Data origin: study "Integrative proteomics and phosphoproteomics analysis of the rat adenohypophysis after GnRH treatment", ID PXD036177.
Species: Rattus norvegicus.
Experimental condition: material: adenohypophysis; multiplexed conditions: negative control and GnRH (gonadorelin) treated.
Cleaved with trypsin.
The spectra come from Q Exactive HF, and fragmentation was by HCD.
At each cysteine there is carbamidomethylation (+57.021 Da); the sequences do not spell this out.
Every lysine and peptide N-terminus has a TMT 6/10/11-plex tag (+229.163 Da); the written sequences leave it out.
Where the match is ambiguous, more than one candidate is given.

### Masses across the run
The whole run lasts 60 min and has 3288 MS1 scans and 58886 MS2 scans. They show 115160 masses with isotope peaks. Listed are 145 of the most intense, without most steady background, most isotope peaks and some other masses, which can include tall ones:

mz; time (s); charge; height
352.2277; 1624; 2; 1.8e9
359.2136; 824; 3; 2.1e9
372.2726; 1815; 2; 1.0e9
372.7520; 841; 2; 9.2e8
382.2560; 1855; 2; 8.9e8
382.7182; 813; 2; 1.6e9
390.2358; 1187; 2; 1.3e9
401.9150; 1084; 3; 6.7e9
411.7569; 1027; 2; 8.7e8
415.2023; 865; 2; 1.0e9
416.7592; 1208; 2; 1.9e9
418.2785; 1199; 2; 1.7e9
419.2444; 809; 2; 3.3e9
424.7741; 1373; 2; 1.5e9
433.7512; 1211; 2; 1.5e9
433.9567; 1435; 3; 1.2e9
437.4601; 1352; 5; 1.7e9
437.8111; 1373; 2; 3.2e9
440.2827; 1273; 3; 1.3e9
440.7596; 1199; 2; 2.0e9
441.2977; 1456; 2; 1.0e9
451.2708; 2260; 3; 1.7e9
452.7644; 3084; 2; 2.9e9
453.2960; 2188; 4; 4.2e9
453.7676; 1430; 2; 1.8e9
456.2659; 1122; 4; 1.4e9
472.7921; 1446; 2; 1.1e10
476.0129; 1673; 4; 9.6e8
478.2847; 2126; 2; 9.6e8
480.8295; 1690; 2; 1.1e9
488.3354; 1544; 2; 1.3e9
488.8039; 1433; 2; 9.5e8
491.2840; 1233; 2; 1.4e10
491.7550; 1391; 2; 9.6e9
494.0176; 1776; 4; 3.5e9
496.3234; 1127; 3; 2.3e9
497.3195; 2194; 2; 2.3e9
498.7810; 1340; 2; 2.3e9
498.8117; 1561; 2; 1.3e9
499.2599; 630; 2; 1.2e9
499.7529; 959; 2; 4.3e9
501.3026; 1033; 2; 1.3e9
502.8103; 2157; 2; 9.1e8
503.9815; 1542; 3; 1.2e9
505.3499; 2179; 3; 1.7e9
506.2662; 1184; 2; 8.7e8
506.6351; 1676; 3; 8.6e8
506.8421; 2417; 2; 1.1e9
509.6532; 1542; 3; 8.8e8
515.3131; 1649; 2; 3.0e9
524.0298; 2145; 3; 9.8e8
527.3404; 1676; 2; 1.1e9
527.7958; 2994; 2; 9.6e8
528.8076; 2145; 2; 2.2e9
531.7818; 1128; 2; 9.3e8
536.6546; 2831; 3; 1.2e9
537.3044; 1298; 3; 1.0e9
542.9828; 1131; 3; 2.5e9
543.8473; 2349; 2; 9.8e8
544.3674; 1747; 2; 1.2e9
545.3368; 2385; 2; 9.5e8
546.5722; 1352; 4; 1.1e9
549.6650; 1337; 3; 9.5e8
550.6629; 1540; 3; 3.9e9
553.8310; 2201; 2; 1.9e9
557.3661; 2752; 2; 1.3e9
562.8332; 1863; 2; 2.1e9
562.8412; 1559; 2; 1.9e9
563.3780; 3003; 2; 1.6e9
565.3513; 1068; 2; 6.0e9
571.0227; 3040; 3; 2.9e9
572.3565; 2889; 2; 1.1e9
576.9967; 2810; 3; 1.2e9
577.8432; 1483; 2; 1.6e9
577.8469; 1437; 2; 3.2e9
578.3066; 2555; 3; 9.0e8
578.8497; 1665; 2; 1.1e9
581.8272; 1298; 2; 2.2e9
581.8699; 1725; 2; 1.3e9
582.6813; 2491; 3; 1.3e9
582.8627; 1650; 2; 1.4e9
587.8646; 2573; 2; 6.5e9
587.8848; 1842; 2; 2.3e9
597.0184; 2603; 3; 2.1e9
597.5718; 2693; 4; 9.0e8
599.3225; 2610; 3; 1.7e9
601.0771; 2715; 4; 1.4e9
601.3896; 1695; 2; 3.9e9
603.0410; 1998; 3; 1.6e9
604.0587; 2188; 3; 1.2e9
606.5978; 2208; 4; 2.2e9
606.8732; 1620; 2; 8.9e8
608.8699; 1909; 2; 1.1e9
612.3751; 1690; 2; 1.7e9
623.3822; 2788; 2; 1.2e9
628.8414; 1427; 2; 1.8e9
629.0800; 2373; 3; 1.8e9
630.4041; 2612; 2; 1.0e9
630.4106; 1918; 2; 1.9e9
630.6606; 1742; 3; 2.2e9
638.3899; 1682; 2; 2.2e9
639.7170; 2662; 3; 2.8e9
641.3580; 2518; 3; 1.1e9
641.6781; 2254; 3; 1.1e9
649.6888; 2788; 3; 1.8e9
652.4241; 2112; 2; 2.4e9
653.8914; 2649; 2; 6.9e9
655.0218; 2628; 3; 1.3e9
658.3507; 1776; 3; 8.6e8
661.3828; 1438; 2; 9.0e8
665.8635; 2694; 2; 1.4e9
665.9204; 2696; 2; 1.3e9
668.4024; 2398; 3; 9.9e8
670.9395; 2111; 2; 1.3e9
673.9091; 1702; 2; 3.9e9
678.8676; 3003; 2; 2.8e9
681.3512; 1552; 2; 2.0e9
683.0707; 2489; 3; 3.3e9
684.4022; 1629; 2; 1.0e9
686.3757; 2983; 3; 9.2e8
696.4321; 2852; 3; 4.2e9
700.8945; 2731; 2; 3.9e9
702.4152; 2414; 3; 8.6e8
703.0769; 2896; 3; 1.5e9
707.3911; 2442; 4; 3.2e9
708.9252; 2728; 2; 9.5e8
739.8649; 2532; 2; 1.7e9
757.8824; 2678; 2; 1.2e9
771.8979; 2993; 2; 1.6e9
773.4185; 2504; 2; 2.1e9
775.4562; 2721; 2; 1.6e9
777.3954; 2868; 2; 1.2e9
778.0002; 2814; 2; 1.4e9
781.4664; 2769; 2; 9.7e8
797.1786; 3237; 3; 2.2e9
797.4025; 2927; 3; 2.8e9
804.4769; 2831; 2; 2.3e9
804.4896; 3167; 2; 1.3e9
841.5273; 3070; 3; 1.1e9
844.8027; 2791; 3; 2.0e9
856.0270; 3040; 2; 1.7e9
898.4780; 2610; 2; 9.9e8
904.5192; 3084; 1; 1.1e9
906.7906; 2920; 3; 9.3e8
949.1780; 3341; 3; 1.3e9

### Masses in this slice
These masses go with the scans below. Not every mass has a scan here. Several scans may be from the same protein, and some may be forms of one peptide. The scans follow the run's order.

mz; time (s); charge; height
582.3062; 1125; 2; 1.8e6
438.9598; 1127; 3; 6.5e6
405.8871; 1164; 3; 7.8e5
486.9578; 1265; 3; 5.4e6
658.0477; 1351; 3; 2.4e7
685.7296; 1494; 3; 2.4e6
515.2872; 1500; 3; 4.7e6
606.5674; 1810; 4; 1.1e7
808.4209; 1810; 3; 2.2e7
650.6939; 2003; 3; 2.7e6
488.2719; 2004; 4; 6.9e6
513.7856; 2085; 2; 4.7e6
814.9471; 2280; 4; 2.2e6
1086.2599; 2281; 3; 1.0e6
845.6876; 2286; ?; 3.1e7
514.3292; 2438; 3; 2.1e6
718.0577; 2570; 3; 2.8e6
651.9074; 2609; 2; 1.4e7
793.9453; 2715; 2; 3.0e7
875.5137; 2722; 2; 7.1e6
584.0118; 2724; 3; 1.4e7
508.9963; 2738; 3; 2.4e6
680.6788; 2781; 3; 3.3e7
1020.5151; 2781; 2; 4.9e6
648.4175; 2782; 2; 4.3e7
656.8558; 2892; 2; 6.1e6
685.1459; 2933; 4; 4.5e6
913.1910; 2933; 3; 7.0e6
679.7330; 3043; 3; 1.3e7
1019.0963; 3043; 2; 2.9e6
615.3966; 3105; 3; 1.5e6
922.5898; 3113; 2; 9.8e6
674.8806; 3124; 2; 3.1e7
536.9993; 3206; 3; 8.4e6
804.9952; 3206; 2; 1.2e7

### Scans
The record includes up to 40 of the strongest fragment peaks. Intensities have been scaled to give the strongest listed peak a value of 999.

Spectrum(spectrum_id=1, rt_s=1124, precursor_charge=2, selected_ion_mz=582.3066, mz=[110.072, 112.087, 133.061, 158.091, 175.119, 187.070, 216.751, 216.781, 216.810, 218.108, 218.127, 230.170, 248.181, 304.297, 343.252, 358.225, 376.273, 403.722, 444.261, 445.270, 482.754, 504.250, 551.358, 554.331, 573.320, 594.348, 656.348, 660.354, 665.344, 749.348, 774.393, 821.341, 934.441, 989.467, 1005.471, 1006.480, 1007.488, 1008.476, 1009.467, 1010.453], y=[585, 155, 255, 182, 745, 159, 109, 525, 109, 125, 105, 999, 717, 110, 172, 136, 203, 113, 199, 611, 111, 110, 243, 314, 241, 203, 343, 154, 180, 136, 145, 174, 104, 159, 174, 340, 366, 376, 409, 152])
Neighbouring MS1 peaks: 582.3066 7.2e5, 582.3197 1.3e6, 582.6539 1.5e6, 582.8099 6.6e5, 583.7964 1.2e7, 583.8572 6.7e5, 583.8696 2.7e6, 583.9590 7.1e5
Interpreted peaks: 175.119 y1, 504.250 y4, 821.341 y7, 343.252 b1, 660.354 b4, 774.393 b5, 158.091 y1-17, 112.087 R-17 immonium, 230.170 cleaved tag
Candidate sequences:
  LMGENTNR: firm
Source protein: Leucine-rich repeat-containing protein 49 (Lrrc49, F7FG58)

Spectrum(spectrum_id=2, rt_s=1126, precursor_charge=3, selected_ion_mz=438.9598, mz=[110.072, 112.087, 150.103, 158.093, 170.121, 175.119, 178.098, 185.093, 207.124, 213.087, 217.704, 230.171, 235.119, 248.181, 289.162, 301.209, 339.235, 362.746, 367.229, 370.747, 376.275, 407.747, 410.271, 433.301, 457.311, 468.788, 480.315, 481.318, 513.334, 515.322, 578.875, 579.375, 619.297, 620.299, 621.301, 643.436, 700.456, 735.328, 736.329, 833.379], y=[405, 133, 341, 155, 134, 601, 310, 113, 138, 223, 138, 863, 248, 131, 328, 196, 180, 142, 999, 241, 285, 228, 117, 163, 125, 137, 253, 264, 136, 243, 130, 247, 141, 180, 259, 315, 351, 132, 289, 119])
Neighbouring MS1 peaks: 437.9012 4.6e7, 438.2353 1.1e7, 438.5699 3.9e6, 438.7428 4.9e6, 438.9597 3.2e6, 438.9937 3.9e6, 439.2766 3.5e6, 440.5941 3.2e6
Interpreted peaks: 175.119 y1, 457.311 b4^2, 158.093 y1-17, 112.087 R-17 immonium, 230.171 cleaved tag
Candidate sequences:
  KVQVVAGR: good
Source protein: Transmembrane prolyl 4-hydroxylase (P4htm, A6I372)

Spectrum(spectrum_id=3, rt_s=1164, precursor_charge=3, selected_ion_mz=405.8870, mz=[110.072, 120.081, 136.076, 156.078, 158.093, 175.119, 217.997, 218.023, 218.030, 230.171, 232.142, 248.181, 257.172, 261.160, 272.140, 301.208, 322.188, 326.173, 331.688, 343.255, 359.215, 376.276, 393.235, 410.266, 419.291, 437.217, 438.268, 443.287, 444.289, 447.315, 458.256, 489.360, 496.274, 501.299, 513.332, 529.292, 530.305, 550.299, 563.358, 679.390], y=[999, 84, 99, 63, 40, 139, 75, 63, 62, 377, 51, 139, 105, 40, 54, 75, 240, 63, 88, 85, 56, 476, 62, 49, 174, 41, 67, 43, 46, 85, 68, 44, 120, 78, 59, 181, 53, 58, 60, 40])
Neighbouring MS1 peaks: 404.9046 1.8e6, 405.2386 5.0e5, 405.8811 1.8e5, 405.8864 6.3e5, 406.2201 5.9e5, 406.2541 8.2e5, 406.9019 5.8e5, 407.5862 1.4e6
Interpreted peaks: 175.119 y1, 322.188 y2, 437.217 y3, 550.299 y4, 458.256 b3, 529.292 b4, 158.093 y1-17, 501.299 a4, 110.072 H immonium, 120.081 F immonium, 230.171 cleaved tag
Candidate sequences:
  NGGAHLDFR: firm
Source protein: SH3 and multiple ankyrin repeat domains protein 3 (Shank3, Q9JLU4) (or a close relative)

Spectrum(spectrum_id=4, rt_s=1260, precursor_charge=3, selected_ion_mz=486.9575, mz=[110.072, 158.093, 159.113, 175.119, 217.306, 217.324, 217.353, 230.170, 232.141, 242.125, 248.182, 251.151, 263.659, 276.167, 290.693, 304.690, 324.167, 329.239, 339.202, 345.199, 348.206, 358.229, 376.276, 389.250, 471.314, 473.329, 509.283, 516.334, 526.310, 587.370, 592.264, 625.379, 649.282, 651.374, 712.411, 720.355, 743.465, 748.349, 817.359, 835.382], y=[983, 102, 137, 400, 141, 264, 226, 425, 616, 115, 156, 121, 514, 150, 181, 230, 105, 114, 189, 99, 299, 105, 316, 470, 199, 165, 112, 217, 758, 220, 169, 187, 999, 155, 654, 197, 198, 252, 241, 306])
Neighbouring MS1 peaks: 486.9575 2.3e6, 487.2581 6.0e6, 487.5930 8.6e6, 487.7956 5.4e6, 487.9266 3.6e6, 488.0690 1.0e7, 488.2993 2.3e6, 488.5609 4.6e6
Interpreted peaks: 376.276 y1, 651.374 y4, 358.229 b1, 471.314 b2, 304.690 b3^2, 348.206 b4^2, 516.334 y3-64, 587.370 y4-64, 339.202 b4-18^2, 110.072 H immonium, 230.170 cleaved tag
Candidate sequences:
  QLHSLAGM[+15.9949]K: firm
Source protein: Zinc finger protein 512 (Zfp512, A0A8I6A0X6)
Likely interfering peptide: DCSGVSVHLTR/3 at m/z 487.26, with 175.119 y1, 276.167 y2, 389.250 y3, 526.310 y4, 592.264 b3, 625.379 y5, 649.282 b4, 712.411 y6, 748.349 b5, 835.382 b6

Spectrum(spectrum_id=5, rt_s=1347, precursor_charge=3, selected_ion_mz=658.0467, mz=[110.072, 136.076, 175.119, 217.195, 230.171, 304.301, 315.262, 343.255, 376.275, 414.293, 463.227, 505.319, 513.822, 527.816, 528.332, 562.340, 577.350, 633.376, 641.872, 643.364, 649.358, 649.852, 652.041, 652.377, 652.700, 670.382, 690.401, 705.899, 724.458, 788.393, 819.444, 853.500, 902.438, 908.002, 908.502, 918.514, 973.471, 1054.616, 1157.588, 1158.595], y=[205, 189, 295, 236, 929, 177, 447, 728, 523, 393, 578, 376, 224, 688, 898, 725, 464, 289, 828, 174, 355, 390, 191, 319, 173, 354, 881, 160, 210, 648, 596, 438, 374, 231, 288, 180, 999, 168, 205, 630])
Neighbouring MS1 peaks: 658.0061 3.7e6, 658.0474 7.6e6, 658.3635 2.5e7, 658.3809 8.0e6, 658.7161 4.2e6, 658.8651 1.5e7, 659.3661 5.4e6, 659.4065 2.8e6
Interpreted peaks: 376.275 y1, 505.319 y2, 562.340 y3, 633.376 y4, 690.401 y5, 819.444 y6, 918.514 y7, 343.255 b1, 1054.616 b8, 527.816 b8^2, 577.350 b9^2, 641.872 b10^2, 670.382 b11^2, 705.899 b12^2, 315.262 a1, 652.041 parent-18^3, 652.377 parent-17^3, 230.171 cleaved tag
Candidate sequences:
  LRPAATSQVEGAGEK: firm
Source protein: Zinc finger protein 512 (Zfp512, A0A8I6A0X6)
Likely interfering peptide: IANPVEGSSGR/2 at m/z 658.36, with 175.119 y1, 414.293 b2, 463.227 y5, 528.332 b3, 724.458 b5, 788.393 y8, 853.500 b6, 902.438 y9, 973.471 y10

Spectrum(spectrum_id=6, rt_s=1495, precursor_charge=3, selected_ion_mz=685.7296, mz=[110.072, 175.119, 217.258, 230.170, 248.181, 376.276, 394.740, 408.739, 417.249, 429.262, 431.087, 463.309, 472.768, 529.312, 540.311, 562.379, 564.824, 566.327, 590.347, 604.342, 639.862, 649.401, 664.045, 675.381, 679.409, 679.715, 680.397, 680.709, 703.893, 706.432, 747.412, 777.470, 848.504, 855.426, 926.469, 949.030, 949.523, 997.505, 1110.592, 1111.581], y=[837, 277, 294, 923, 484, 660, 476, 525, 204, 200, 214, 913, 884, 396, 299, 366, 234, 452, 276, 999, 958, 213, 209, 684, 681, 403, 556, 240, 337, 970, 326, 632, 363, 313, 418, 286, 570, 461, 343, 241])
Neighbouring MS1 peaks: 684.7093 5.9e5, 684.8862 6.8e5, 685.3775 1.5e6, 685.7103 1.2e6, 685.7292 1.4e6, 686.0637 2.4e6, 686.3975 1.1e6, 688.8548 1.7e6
Interpreted peaks: 376.276 y1, 463.309 y2, 562.379 y3, 706.432 y5, 777.470 y6, 848.504 y7, 540.311 b5^2, 604.342 b6^2, 639.862 b7^2, 675.381 b8^2, 703.893 b9^2, 747.412 b10^2, 230.170 cleaved tag
Candidate sequences:
  KFQ[+0.9840]SEQAAGSVSK: good
Source protein: Mitochondrial fission 1 protein (Fis1, P84817)

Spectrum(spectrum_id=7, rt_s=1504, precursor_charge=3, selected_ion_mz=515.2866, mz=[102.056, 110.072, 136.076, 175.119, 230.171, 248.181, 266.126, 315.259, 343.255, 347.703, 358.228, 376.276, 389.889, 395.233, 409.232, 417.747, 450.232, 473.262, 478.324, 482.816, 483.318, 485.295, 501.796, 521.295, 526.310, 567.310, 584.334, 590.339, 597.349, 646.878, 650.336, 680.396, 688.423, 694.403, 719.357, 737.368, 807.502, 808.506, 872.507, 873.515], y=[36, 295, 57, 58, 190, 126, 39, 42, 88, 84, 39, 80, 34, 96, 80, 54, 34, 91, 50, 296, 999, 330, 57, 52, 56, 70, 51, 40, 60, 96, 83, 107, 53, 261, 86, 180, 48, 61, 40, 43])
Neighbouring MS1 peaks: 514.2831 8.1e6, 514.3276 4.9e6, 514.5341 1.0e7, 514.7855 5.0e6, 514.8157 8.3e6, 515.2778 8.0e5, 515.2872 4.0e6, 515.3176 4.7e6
Interpreted peaks: 175.119 y1, 526.310 y4, 597.349 y5, 694.403 y6, 347.703 y6^2, 358.228 b1, 521.295 b2, 650.336 b3, 737.368 b4, 719.357 b4-18, 102.056 E immonium, 110.072 H immonium, 136.076 Y immonium, 230.171 cleaved tag
Candidate sequences:
  QYESLPATHIR: firm
Source protein: Metastasis associated 1 family, member 3 (Mta3, A0A0G2JTK6)

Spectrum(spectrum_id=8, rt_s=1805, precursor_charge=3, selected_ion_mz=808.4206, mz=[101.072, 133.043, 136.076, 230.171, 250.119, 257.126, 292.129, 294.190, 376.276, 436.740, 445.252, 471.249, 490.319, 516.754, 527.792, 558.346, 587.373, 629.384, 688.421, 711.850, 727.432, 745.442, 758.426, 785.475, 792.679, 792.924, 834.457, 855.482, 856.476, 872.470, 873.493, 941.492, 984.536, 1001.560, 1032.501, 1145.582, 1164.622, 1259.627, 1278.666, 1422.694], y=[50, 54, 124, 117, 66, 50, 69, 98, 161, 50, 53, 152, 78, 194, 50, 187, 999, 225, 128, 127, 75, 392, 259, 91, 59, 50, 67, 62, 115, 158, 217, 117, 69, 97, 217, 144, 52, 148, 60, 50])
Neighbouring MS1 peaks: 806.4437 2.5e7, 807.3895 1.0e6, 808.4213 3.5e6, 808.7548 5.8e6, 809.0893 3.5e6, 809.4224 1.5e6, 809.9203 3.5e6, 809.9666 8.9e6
Interpreted peaks: 376.276 y1, 490.319 y2, 587.373 y3, 294.190 y3^2, 688.421 y4, 745.442 y5, 873.493 y6, 1001.560 y7, 1164.622 y8, 1278.666 y9, 558.346 b4, 629.384 b5, 758.426 b6, 872.470 b7, 1032.501 b8, 1145.582 b9, 1259.627 b10, 1422.694 b11, 727.432 y5-18, 855.482 y6-18, 856.476 y6-17, 984.536 y7-17, 257.126 internal QQ, 292.129 internal YQ, 101.072 Q immonium, 133.043 C(cam) immonium, 136.076 Y immonium, 230.171 cleaved tag
Candidate sequences:
  AASVAENCINYQQGTPNK: firm
Source protein: Latexin (Lxn, Q64361)

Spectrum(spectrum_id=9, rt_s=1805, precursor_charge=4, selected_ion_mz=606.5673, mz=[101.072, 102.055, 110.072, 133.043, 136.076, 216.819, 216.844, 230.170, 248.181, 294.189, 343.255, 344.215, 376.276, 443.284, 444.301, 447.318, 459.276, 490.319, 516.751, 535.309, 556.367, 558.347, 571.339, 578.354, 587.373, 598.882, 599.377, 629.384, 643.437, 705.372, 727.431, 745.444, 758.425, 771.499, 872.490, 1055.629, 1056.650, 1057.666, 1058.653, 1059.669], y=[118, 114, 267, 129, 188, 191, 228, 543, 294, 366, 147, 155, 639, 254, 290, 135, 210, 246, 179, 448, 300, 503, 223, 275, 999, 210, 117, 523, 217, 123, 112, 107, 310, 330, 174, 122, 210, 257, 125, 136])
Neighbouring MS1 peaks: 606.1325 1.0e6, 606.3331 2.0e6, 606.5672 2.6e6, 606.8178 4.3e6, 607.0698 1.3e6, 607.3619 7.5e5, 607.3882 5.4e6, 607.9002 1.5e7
Same neutral mass as scan 8, at another charge and at about the same time. The peaks in common include scan 8's b4, b5, b6, y1, y2, y3, y3^2 and y5.
Interpreted peaks: 376.276 y1, 490.319 y2, 587.373 y3, 294.189 y3^2, 745.444 y5, 459.276 b3, 558.347 b4, 629.384 b5, 758.425 b6, 727.431 y5-18, 101.072 Q immonium, 102.055 E immonium, 133.043 C(cam) immonium, 136.076 Y immonium, 230.170 cleaved tag
Candidate sequences:
  AASVAENCINYQQGTPNK: good
Source protein: Latexin (Lxn, Q64361)

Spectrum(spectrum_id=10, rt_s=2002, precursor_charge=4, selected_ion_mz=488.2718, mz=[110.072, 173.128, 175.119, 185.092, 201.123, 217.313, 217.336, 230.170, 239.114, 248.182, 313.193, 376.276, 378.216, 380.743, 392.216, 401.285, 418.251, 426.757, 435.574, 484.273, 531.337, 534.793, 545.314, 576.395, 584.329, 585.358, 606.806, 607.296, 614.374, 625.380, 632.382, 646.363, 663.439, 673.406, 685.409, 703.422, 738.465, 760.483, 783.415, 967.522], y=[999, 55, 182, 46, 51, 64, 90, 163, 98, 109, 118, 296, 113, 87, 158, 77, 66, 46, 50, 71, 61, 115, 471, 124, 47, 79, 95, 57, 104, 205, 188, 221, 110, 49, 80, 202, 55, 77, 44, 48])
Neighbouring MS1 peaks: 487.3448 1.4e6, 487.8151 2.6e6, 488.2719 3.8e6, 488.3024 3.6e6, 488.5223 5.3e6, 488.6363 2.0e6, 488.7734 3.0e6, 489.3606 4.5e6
Interpreted peaks: 175.119 y1, 401.285 y3, 625.380 y5, 313.193 y5^2, 738.465 y6, 426.757 y7^2, 967.522 y8, 484.273 y8^2, 534.793 y9^2, 584.329 y10^2, 435.574 y11^3, 545.314 b3, 646.363 b4, 783.415 b5, 392.216 b5^2, 606.806 b9^2, 173.128 internal VT-28, 201.123 internal VT, 239.114 internal TH, 110.072 H immonium, 230.170 cleaved tag
Candidate sequences:
  SLDTHVTN[+0.9840]NLHSIIR: fair
  SLDTHVTNN[+0.9840]LHSIIR: speculative
The site of the modification is ambiguous.
Source protein: Tubulin tyrosine ligase like 12 (Ttll12, D4A1Q9)

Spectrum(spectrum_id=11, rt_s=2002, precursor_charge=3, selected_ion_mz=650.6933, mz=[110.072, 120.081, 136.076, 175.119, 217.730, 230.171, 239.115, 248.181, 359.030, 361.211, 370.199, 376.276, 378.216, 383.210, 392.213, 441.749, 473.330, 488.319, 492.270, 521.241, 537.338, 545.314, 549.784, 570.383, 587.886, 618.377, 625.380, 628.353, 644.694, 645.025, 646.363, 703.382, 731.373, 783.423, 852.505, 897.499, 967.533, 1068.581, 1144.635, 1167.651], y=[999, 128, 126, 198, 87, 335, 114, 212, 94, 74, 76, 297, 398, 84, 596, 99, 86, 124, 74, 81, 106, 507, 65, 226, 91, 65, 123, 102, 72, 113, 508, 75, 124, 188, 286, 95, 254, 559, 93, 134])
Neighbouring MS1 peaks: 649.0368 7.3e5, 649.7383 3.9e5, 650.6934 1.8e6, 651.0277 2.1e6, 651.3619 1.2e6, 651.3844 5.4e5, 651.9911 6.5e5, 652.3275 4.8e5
Interpreted peaks: 175.119 y1, 488.319 y4, 625.380 y5, 852.505 y7, 967.533 y8, 1068.581 y9, 1167.651 y10, 703.382 y12^2, 545.314 b3, 646.363 b4, 783.423 b5, 392.213 b5^2, 441.749 b6^2, 492.270 b7^2, 549.784 b8^2, 628.353 b4-18, 383.210 b5-18^2, 644.694 parent-18^3, 239.115 internal TH, 110.072 H immonium, 230.171 cleaved tag, 645.025 parent-18^3 isotope
Candidate sequences:
  SLDTHVTN[+0.9840]NLHSIIR: firm
Source protein: Tubulin tyrosine ligase like 12 (Ttll12, D4A1Q9)

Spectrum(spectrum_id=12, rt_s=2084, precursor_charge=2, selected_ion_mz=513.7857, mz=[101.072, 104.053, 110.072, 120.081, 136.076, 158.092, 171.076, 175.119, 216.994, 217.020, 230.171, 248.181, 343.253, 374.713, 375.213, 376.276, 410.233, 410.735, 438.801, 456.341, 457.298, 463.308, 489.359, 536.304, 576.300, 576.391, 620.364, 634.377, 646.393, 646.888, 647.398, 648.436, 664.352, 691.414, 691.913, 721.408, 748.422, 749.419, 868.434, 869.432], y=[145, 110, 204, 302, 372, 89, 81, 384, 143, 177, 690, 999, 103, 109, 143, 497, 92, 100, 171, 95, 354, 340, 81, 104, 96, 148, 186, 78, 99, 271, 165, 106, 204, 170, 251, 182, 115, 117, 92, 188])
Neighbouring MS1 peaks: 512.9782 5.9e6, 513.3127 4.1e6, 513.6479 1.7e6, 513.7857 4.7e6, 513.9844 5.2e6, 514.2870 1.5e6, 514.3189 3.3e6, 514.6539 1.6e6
Interpreted peaks: 175.119 y1, 634.377 b4, 721.408 b5, 158.092 y1-17, 104.053 M immonium, 120.081 F immonium, 230.171 cleaved tag
Candidate sequences:
  GIFSSMR: good
Source protein: APC membrane recruitment protein 2 (Amer2, A0A0G2JWK6)

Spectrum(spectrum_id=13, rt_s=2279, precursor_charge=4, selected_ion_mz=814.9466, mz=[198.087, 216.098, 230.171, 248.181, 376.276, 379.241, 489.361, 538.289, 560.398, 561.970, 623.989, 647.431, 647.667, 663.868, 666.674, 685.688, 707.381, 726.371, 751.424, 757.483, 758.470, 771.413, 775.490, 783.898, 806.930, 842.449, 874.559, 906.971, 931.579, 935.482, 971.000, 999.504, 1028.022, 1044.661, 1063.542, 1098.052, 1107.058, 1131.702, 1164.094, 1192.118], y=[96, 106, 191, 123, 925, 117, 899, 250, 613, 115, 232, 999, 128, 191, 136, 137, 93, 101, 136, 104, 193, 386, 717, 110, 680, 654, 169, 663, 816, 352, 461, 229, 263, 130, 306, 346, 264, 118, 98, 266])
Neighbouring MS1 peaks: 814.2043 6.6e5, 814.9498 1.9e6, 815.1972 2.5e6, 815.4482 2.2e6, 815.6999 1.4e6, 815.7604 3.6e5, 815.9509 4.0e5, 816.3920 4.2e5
Interpreted peaks: 376.276 y1, 489.361 y2, 560.398 y3, 647.431 y4, 775.490 y5, 874.559 y6, 931.579 y7, 1044.661 y8, 1131.702 y9, 663.868 b10^2, 707.381 b11^2, 771.413 b12^2, 806.930 b13^2, 842.449 b14^2, 906.971 b15^2, 935.482 b16^2, 971.000 b17^2, 999.504 b18^2, 1028.022 b19^2, 1063.542 b20^2, 1107.058 b21^2, 1192.118 b23^2, 757.483 y5-18, 758.470 y5-17, 379.241 y5-18^2, 1098.052 b21-18^2, 198.087 internal SQ-18, 216.098 internal SQ, 230.171 cleaved tag
Candidate sequences:
  ELTRPVASQDSQAAEGAGGASLGVQSALK: firm
Source protein: KN motif and ankyrin repeat domain-containing protein 2 (Kank2, D3ZD05)

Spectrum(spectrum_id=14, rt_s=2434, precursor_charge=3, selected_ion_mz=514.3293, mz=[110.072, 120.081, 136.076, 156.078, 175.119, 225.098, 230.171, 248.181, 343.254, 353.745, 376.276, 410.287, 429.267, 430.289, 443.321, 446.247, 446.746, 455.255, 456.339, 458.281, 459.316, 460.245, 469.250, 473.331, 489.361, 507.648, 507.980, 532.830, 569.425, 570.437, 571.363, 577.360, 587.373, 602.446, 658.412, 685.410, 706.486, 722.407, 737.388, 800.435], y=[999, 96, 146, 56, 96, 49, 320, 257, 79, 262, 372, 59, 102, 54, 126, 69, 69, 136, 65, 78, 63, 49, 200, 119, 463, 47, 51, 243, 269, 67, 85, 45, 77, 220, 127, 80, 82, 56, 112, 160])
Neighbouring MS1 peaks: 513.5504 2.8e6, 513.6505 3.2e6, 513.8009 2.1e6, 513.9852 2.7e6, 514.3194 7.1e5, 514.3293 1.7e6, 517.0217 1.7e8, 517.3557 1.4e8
Interpreted peaks: 376.276 y1, 722.407 y4, 343.254 b1, 456.339 b2, 569.425 b3, 706.486 b4, 353.745 b4^2, 410.287 b5^2, 459.316 y2-64, 587.373 y3-64, 658.412 y4-64, 110.072 H immonium, 230.171 cleaved tag
Candidate sequences:
  LIIHLAQM[+15.9949]K: firm
Source protein: Transmembrane prolyl 4-hydroxylase (P4htm, A6I372)

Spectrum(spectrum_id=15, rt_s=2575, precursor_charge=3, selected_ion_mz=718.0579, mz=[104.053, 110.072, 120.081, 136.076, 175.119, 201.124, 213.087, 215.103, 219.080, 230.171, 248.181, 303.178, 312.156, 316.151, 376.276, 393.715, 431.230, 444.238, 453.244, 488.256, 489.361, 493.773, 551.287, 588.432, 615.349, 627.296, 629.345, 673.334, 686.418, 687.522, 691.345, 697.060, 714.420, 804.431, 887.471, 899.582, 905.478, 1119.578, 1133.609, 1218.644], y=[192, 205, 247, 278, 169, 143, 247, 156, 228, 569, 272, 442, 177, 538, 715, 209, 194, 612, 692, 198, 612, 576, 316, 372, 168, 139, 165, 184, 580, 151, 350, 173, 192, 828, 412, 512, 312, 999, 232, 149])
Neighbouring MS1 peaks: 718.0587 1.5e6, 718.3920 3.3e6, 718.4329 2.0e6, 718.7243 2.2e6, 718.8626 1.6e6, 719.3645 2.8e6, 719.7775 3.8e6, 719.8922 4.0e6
Interpreted peaks: 376.276 y1, 489.361 y2, 588.432 y3, 899.582 y6, 615.349 b3, 714.420 b4, 431.230 b5^2, 488.256 b6^2, 627.296 b8^2, 686.418 a4, 312.156 internal PDV, 104.053 M immonium, 110.072 H immonium, 120.081 F immonium, 136.076 Y immonium, 230.171 cleaved tag
Candidate sequences:
  HFTVM[+15.9949]NYDPDVVLK: firm
Source protein: Tubulin tyrosine ligase like 12 (Ttll12, D4A1Q9)

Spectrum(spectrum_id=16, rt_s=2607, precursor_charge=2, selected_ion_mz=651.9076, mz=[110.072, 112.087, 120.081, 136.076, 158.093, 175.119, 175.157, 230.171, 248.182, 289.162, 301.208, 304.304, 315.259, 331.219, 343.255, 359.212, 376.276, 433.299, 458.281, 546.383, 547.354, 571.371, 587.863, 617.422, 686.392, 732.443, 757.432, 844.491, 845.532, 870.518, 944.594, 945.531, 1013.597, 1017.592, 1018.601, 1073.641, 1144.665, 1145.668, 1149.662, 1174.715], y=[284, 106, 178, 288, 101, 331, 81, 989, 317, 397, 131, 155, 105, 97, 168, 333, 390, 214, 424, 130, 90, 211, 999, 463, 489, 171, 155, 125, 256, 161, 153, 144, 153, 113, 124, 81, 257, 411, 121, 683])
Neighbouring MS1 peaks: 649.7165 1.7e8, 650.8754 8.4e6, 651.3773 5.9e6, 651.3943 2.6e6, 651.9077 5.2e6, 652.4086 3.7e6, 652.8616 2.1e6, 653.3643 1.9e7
Interpreted peaks: 376.276 y1, 433.299 y2, 546.383 y3, 617.422 y4, 732.443 y5, 845.532 y6, 944.594 y7, 359.212 b1, 458.281 b2, 571.371 b3, 686.392 b4, 757.432 b5, 870.518 b6, 331.219 a1, 230.171 cleaved tag
Candidate sequences:
  EVLN[+0.9840]ALGK: firm
Source protein: Amine oxidase [flavin-containing] A (Maoa, P21396)

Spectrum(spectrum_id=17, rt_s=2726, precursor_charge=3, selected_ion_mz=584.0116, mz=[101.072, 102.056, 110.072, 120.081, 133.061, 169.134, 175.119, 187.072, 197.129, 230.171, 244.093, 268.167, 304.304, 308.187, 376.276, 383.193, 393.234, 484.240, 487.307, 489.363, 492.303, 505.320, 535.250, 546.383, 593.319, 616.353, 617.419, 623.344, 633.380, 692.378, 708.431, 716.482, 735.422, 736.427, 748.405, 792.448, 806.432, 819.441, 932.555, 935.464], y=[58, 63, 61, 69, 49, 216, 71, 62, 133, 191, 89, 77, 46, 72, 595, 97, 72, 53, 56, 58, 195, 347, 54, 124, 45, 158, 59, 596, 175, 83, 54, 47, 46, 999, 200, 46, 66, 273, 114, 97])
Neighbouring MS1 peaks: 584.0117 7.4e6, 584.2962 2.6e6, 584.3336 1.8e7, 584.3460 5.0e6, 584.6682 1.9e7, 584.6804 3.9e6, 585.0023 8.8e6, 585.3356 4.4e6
Interpreted peaks: 376.276 y1, 489.363 y2, 546.383 y3, 617.419 y4, 716.482 y5, 593.319 b3, 692.378 b4, 806.432 b5, 935.464 b6, 102.056 E immonium, 230.171 cleaved tag
Candidate sequences:
  EYAVNEVVAGIK: firm
Source protein: Mortality factor 4-like protein 1 (Morf4l1, Q6AYU1)
Likely interfering peptide: YVMLPVADQEK/3 at m/z 584.33, with 492.303 b2, 505.320 y2, 623.344 b3, 633.380 y3, 736.427 b4, 748.405 y4, 819.441 y5, 932.555 b6

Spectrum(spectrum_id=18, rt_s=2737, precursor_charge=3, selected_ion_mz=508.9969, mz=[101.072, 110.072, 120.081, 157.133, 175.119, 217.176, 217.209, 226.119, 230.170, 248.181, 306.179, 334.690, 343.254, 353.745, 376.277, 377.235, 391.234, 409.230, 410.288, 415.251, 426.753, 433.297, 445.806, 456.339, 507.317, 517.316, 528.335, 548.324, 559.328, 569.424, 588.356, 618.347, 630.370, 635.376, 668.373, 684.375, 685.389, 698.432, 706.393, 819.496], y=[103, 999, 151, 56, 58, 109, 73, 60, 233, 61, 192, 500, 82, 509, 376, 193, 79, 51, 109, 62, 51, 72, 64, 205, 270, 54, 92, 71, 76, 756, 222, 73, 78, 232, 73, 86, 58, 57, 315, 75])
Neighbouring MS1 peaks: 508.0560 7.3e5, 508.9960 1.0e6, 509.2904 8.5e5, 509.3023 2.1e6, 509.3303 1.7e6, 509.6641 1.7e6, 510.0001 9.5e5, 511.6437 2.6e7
Compared with scan 14, this peptide measures about 16.00 Da lighter. Recurring here: that scan's b1, b2, b3, b4^2, b5^2 and y1.
Interpreted peaks: 376.277 y1, 507.317 y2, 635.376 y3, 819.496 y5, 343.254 b1, 456.339 b2, 569.424 b3, 353.745 b4^2, 410.288 b5^2, 445.806 b6^2, 618.347 y3-17, 101.072 Q immonium, 110.072 H immonium, 230.170 cleaved tag
Candidate sequences:
  LIIHLAQMK: firm
Source protein: Transmembrane prolyl 4-hydroxylase (P4htm, A6I372)

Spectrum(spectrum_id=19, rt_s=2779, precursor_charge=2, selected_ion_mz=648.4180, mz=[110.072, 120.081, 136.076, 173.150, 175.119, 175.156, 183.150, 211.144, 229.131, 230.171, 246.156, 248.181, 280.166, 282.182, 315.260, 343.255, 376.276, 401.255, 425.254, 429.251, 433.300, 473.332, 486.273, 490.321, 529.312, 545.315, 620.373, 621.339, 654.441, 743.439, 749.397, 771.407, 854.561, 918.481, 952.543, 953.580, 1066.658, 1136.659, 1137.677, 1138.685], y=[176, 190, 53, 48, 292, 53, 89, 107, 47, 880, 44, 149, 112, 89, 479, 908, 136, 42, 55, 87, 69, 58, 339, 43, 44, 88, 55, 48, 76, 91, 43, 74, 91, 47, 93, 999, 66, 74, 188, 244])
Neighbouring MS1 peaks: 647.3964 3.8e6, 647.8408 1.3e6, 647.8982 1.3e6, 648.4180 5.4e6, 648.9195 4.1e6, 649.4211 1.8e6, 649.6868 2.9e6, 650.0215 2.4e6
Interpreted peaks: 175.119 y1, 246.156 y2, 529.312 y5, 743.439 y7, 953.580 y9, 343.255 b1, 654.441 b4, 854.561 b6, 229.131 y2-17, 425.254 y4-17, 315.260 a1, 183.150 internal PL-28, 211.144 internal PL, 230.171 cleaved tag
Candidate sequences:
  LPLTISPVAR: firm
Source protein: Tubulin tyrosine ligase like 12 (Ttll12, D4A1Q9)

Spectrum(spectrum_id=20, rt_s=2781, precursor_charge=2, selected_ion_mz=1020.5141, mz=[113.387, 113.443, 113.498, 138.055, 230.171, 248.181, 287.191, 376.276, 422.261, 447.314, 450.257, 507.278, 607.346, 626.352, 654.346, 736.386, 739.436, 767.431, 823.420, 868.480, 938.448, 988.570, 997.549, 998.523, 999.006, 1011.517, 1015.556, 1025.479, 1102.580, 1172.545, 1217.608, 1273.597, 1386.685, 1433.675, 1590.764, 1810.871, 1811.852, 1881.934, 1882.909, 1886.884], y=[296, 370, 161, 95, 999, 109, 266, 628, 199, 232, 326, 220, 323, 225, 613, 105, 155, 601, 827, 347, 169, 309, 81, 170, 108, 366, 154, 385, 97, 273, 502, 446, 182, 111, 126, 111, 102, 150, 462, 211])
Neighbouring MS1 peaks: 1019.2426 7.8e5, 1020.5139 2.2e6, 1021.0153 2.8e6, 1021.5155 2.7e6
Interpreted peaks: 376.276 y1, 447.314 y2, 607.346 y3, 736.386 y4, 823.420 y5, 938.448 y6, 1025.479 y7, 1172.545 y8, 1273.597 y9, 1386.685 y10, 1590.764 y12, 287.191 b1, 450.257 b2, 507.278 b3, 654.346 b4, 767.431 b5, 868.480 b6, 1015.556 b7, 1102.580 b8, 1217.608 b9, 1433.675 b11, 422.261 a2, 626.352 a4, 739.436 a5, 1011.517 parent-18^2, 230.171 cleaved tag
Candidate sequences:
  GYGFITFSDSECAK: firm
Source protein: RNA-binding protein 39 (Rbm39, Q5BJP4)

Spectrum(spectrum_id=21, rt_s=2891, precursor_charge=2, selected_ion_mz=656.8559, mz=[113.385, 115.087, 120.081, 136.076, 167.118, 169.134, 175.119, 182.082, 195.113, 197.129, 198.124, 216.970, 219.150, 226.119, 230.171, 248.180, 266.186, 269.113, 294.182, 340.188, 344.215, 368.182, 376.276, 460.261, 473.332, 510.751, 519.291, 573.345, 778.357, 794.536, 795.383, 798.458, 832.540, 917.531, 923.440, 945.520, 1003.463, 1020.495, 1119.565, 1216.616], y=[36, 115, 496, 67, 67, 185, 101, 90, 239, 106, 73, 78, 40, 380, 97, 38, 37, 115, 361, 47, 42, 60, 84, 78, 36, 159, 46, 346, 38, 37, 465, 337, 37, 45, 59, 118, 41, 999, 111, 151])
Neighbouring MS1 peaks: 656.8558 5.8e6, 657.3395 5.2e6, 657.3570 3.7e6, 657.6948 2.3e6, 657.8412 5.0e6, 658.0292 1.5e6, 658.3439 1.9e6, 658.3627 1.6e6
Interpreted peaks: 182.082 y1, 269.113 y2, 368.182 y3, 460.261 b2, 573.345 b3, 798.458 b5, 945.520 b6, 917.531 a6, 340.188 internal ELP, 120.081 F immonium, 136.076 Y immonium, 230.171 cleaved tag
Candidate sequences:
  TELPQFVSY: firm
Source protein: Tubulin tyrosine ligase like 12 (Ttll12, D4A1Q9)

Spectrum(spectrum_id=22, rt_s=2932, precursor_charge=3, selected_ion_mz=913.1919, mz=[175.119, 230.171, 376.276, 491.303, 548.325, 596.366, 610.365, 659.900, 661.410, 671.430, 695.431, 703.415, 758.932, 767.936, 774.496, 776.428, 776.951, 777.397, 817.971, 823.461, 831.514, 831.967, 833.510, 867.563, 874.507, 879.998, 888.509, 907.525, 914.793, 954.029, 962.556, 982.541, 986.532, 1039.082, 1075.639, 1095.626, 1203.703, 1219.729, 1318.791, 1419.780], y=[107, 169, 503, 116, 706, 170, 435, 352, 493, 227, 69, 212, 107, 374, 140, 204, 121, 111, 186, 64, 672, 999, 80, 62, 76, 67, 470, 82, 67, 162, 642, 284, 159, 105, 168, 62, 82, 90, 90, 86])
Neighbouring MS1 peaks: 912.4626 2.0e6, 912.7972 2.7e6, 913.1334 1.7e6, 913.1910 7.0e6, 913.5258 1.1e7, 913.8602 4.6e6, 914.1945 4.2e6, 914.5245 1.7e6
Interpreted peaks: 376.276 y1, 491.303 y2, 548.325 y3, 661.410 y4, 774.496 y5, 831.514 y6, 962.556 y7, 1075.639 y8, 1203.703 y9, 1419.780 y11, 1219.729 b8, 610.365 b8^2, 1318.791 b9, 659.900 b9^2, 703.415 b10^2, 767.936 b11^2, 831.967 b12^2, 888.509 b13^2, 954.029 b14^2, 982.541 b15^2, 1039.082 b16^2, 1095.626 b17^2, 758.932 b11-18^2, 879.998 b13-17^2, 230.171 cleaved tag
Candidate sequences:
  KFVGGSGQVSEQIMGLLGDK: firm
Source protein: Amine oxidase [flavin-containing] A (Maoa, P21396)

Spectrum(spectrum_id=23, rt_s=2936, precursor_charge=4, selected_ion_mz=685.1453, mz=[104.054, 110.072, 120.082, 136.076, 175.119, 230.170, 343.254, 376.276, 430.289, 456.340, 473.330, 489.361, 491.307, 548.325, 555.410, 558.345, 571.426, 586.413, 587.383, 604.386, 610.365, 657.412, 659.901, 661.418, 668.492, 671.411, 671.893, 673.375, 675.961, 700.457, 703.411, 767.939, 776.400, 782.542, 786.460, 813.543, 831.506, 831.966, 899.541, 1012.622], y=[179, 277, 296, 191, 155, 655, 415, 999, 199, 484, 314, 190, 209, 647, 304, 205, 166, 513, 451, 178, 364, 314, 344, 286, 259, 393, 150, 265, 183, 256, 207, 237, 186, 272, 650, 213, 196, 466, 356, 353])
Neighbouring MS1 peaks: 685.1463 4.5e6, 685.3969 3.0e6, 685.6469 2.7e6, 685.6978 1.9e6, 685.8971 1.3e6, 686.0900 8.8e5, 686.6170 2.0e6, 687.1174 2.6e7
The same neutral mass as scan 22, at another charge and at about the same time. Shared peaks include scan 22's b10^2, b11^2, b12^2, y1, y2, y3, y4 and y6.
Interpreted peaks: 376.276 y1, 491.307 y2, 548.325 y3, 661.418 y4, 831.506 y6, 610.365 b8^2, 659.901 b9^2, 703.411 b10^2, 767.939 b11^2, 831.966 b12^2, 104.054 M immonium, 120.082 F immonium, 230.170 cleaved tag
Candidate sequences:
  KFVGGSGQVSEQIMGLLGDK: firm
Source protein: Amine oxidase [flavin-containing] A (Maoa, P21396)
Likely interfering peptide: LLVLNPIK/2 at m/z 684.48, with 456.340 b2, 489.361 y2, 555.410 b3, 586.413 y3, 668.492 b4, 700.457 y4, 813.543 y5

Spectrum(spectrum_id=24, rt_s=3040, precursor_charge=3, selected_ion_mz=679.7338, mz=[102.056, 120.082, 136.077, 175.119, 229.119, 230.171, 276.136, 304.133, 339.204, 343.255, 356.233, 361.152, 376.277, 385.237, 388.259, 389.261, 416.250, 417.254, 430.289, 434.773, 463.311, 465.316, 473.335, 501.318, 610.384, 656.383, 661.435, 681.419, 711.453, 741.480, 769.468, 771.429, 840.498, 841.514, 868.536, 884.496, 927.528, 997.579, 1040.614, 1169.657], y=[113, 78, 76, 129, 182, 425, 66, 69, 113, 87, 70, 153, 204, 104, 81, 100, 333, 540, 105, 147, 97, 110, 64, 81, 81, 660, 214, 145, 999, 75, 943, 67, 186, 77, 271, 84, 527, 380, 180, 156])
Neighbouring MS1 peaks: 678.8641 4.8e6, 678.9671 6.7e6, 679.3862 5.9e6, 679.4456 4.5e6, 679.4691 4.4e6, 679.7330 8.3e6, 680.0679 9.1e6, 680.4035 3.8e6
Interpreted peaks: 175.119 y1, 501.318 y4, 711.453 y6, 356.233 y6^2, 840.498 y7, 927.528 y8, 1040.614 y9, 1169.657 y10, 343.255 b1, 430.289 b2, 656.383 b4, 769.468 b5, 868.536 b6, 997.579 b7, 229.119 internal VE, 339.204 internal PLQ, 102.056 E immonium, 230.171 cleaved tag
Candidate sequences:
  LSPEIVELSEPLQVVR: firm
Source protein: Transmembrane prolyl 4-hydroxylase (P4htm, A6I372)

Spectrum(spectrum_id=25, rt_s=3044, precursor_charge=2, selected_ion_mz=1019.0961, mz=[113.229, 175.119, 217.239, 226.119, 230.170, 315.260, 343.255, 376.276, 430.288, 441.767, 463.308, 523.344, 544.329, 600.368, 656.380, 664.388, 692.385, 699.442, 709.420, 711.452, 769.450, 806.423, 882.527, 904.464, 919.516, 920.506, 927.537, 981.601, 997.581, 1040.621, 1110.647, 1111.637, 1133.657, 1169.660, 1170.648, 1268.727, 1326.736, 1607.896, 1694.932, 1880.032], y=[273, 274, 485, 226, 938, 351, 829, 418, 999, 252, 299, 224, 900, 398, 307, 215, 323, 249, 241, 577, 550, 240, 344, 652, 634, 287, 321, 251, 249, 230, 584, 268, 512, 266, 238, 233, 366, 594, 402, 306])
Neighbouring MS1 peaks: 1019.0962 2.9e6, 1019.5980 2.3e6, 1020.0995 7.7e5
Same neutral mass as scan 24, at another charge and at about the same time. Recurring here: scan 24's b2, b4, b7, y1, y6, y8, y9 and y10.
Interpreted peaks: 175.119 y1, 711.452 y6, 927.537 y8, 1040.621 y9, 1169.660 y10, 1268.727 y11, 1607.896 y14, 1694.932 y15, 343.255 b1, 430.288 b2, 656.380 b4, 997.581 b7, 1110.647 b8, 1326.736 b10, 315.260 a1, 230.170 cleaved tag
Candidate sequences:
  LSPEIVELSEPLQVVR: firm
Source protein: Transmembrane prolyl 4-hydroxylase (P4htm, A6I372)

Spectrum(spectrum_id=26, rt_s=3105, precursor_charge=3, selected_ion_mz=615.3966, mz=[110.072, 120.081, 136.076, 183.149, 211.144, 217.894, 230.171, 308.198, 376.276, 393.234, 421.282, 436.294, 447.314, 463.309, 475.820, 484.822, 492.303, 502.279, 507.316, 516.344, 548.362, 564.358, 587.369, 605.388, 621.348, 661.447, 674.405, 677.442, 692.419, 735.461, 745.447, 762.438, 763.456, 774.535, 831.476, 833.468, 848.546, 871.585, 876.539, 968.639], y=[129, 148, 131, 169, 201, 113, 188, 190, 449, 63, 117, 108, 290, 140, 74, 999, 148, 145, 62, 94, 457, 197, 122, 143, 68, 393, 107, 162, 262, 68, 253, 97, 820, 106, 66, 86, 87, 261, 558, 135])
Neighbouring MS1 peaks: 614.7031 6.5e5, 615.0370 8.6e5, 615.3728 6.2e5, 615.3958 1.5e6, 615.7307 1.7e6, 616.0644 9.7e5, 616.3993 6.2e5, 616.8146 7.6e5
Interpreted peaks: 376.276 y1, 447.314 y2, 548.362 y3, 661.447 y4, 774.535 y5, 871.585 y6, 436.294 y6^2, 968.639 y7, 484.822 y7^2, 393.234 b1, 492.303 b2, 605.388 b3, 692.419 b4, 763.456 b5, 876.539 b6, 475.820 y7-18^2, 674.405 b4-18, 745.447 b5-18, 735.461 a5, 848.546 a6, 183.149 internal IP-28, 211.144 internal IP, 308.198 internal IPP, 421.282 internal IPPI, 136.076 Y immonium, 230.171 cleaved tag
Candidate sequences:
  YVISAIPPILTAK: firm
Source protein: Amine oxidase [flavin-containing] A (Maoa, P21396)

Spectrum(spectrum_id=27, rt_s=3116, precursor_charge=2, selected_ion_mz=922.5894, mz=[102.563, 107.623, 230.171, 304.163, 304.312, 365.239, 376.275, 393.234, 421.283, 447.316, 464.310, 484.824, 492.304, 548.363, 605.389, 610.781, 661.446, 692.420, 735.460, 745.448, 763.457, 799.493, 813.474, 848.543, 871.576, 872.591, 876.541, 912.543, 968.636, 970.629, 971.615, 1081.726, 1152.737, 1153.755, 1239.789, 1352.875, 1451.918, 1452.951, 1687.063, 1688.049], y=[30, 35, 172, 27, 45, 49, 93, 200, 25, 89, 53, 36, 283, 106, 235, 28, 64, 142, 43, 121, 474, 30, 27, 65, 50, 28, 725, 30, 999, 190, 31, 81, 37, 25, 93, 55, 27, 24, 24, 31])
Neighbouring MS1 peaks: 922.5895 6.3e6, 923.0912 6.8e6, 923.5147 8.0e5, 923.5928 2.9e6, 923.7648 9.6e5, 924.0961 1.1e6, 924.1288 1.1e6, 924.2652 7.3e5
Same neutral mass as scan 26, at another charge and at about the same time. Recurring here: scan 26's b6, y1, y2, y3, y4, y6, y7 and y7^2.
Interpreted peaks: 376.275 y1, 447.316 y2, 548.363 y3, 661.446 y4, 871.576 y6, 968.636 y7, 484.824 y7^2, 1081.726 y8, 1239.789 y10, 1352.875 y11, 1451.918 y12, 393.234 b1, 492.304 b2, 605.389 b3, 692.420 b4, 763.457 b5, 876.541 b6, 745.448 b5-18, 365.239 a1, 464.310 a2, 735.460 a5, 848.543 a6, 421.283 internal IPPI, 230.171 cleaved tag
Candidate sequences:
  YVISAIPPILTAK: firm
Source protein: Amine oxidase [flavin-containing] A (Maoa, P21396)

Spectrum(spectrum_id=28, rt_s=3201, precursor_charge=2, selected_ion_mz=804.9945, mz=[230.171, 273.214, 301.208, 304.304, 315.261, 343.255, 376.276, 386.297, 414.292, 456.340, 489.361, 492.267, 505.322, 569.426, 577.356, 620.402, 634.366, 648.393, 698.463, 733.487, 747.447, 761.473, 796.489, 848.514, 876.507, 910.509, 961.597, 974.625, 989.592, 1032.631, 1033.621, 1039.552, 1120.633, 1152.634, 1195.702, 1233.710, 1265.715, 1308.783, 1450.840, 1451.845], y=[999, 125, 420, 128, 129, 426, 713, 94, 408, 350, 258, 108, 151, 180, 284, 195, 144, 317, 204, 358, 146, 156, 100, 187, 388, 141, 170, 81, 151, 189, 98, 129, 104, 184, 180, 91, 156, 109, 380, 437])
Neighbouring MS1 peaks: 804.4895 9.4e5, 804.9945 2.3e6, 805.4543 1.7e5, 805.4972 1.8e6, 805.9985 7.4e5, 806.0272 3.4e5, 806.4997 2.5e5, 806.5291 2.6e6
Interpreted peaks: 376.276 y1, 489.361 y2, 620.402 y3, 733.487 y4, 848.514 y5, 961.597 y6, 1032.631 y7, 1195.702 y8, 1308.783 y9, 301.208 b1, 414.292 b2, 577.356 b3, 648.393 b4, 761.473 b5, 876.507 b6, 989.592 b7, 1120.633 b8, 1233.710 b9, 273.214 a1, 386.297 a2, 796.489 parent-17^2, 230.171 cleaved tag
Candidate sequences:
  AIYAIDLMLK: firm
Source protein: Tubulin tyrosine ligase like 12 (Ttll12, D4A1Q9)
Likely interfering peptide: LLLEYLEEK/2 at m/z 804.49, with 456.340 b2, 505.322 y2, 569.426 b3, 634.366 y3, 698.463 b4, 747.447 y4, 910.509 y5, 1039.552 y6, 1152.634 y7, 1265.715 y8

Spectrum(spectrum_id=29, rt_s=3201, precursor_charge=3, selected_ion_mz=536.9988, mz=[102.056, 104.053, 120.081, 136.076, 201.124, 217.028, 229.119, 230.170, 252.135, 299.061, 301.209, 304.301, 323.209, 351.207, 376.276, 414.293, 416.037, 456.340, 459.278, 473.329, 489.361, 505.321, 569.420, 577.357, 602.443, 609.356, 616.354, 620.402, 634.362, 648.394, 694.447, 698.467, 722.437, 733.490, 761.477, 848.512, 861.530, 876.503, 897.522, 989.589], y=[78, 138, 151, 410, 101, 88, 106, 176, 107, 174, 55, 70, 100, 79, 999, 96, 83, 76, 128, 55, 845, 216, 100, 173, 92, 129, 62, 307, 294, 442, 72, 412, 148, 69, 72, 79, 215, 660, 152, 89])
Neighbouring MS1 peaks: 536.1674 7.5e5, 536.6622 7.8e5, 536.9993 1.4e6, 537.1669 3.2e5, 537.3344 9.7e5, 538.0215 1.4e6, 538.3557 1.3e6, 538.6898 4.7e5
Same neutral mass as scan 28, in a different charge state and at about the same time. Shared peaks include scan 28's b5, b6, b7, y1, y2, y3, y4 and y5.
Interpreted peaks: 376.276 y1, 489.361 y2, 620.402 y3, 733.490 y4, 848.512 y5, 301.209 b1, 414.293 b2, 577.357 b3, 648.394 b4, 761.477 b5, 876.503 b6, 989.589 b7, 201.124 internal ID-28, 229.119 internal ID, 104.053 M immonium, 136.076 Y immonium, 230.170 cleaved tag
Candidate sequences:
  AIYAIDLMLK: firm
Source protein: Tubulin tyrosine ligase like 12 (Ttll12, D4A1Q9)

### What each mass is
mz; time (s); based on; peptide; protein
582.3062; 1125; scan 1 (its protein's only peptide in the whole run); LMGENTNR; Lrrc49 (rests on one peptide)
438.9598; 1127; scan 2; KVQVVAGR; P4htm
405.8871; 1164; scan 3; NGGAHLDFR; Shank3 (or a close relative)
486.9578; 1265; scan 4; QLHSLAGM[+15.9949]K; Zfp512
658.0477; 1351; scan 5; LRPAATSQVEGAGEK; Zfp512
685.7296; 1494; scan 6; KFQ[+0.9840]SEQAAGSVSK; Fis1
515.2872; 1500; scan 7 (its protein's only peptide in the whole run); QYESLPATHIR; Mta3 (rests on one peptide)
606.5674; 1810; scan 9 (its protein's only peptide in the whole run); AASVAENCINYQQGTPNK; Lxn (rests on one peptide)
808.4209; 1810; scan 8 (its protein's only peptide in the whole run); AASVAENCINYQQGTPNK; Lxn (rests on one peptide)
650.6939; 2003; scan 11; SLDTHVTN[+0.9840]NLHSIIR; Ttll12
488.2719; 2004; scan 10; SLDTHVTN[+0.9840]NLHSIIR (site uncertain); Ttll12
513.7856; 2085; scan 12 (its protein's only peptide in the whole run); GIFSSMR; Amer2 (rests on one peptide)
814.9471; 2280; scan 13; ELTRPVASQDSQAAEGAGGASLGVQSALK; Kank2
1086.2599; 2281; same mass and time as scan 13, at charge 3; ELTRPVASQDSQAAEGAGGASLGVQSALK; Kank2
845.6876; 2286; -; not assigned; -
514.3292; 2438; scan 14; LIIHLAQM[+15.9949]K; P4htm
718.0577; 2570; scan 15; HFTVM[+15.9949]NYDPDVVLK; Ttll12
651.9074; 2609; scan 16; EVLN[+0.9840]ALGK; Maoa
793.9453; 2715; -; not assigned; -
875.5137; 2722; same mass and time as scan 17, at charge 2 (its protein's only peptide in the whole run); EYAVNEVVAGIK; Morf4l1 (rests on one peptide)
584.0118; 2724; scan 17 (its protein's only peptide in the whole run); EYAVNEVVAGIK; Morf4l1 (rests on one peptide)
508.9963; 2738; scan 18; LIIHLAQMK; P4htm
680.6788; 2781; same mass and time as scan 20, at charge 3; GYGFITFSDSECAK; Rbm39
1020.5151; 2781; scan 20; GYGFITFSDSECAK; Rbm39
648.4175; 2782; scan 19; LPLTISPVAR; Ttll12
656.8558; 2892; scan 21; TELPQFVSY; Ttll12
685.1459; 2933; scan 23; KFVGGSGQVSEQIMGLLGDK; Maoa
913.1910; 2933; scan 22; KFVGGSGQVSEQIMGLLGDK; Maoa
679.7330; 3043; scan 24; LSPEIVELSEPLQVVR; P4htm
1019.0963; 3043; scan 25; LSPEIVELSEPLQVVR; P4htm
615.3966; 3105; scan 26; YVISAIPPILTAK; Maoa
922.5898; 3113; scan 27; YVISAIPPILTAK; Maoa
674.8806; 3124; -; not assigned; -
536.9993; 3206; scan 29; AIYAIDLMLK; Ttll12
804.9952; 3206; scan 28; AIYAIDLMLK; Ttll12

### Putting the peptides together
- Scans 2, 14, 18, 24 and 25: 3 peptides of Transmembrane prolyl 4-hydroxylase (P4htm, A6I372). These scans cover residues 125-132, 159-167 and 304-319 of its 503 residues.
- Scans 4 and 5: 2 peptides of Zinc finger protein 512 (Zfp512, A0A8I6A0X6). These scans cover residues 83-97 and 208-216 of its 562 residues.
- Scans 10, 11, 15, 19, 21, 28 and 29: 5 peptides of Tubulin tyrosine ligase like 12 (Ttll12, D4A1Q9). These scans cover residues 334-343, 439-447, 470-484, 555-568 and 623-632 of its 688 residues.
- Scans 16, 22, 23, 26 and 27: 3 peptides of Amine oxidase [flavin-containing] A (Maoa, P21396). These scans cover residues 218-237, 268-280 and 458-465 of its 526 residues.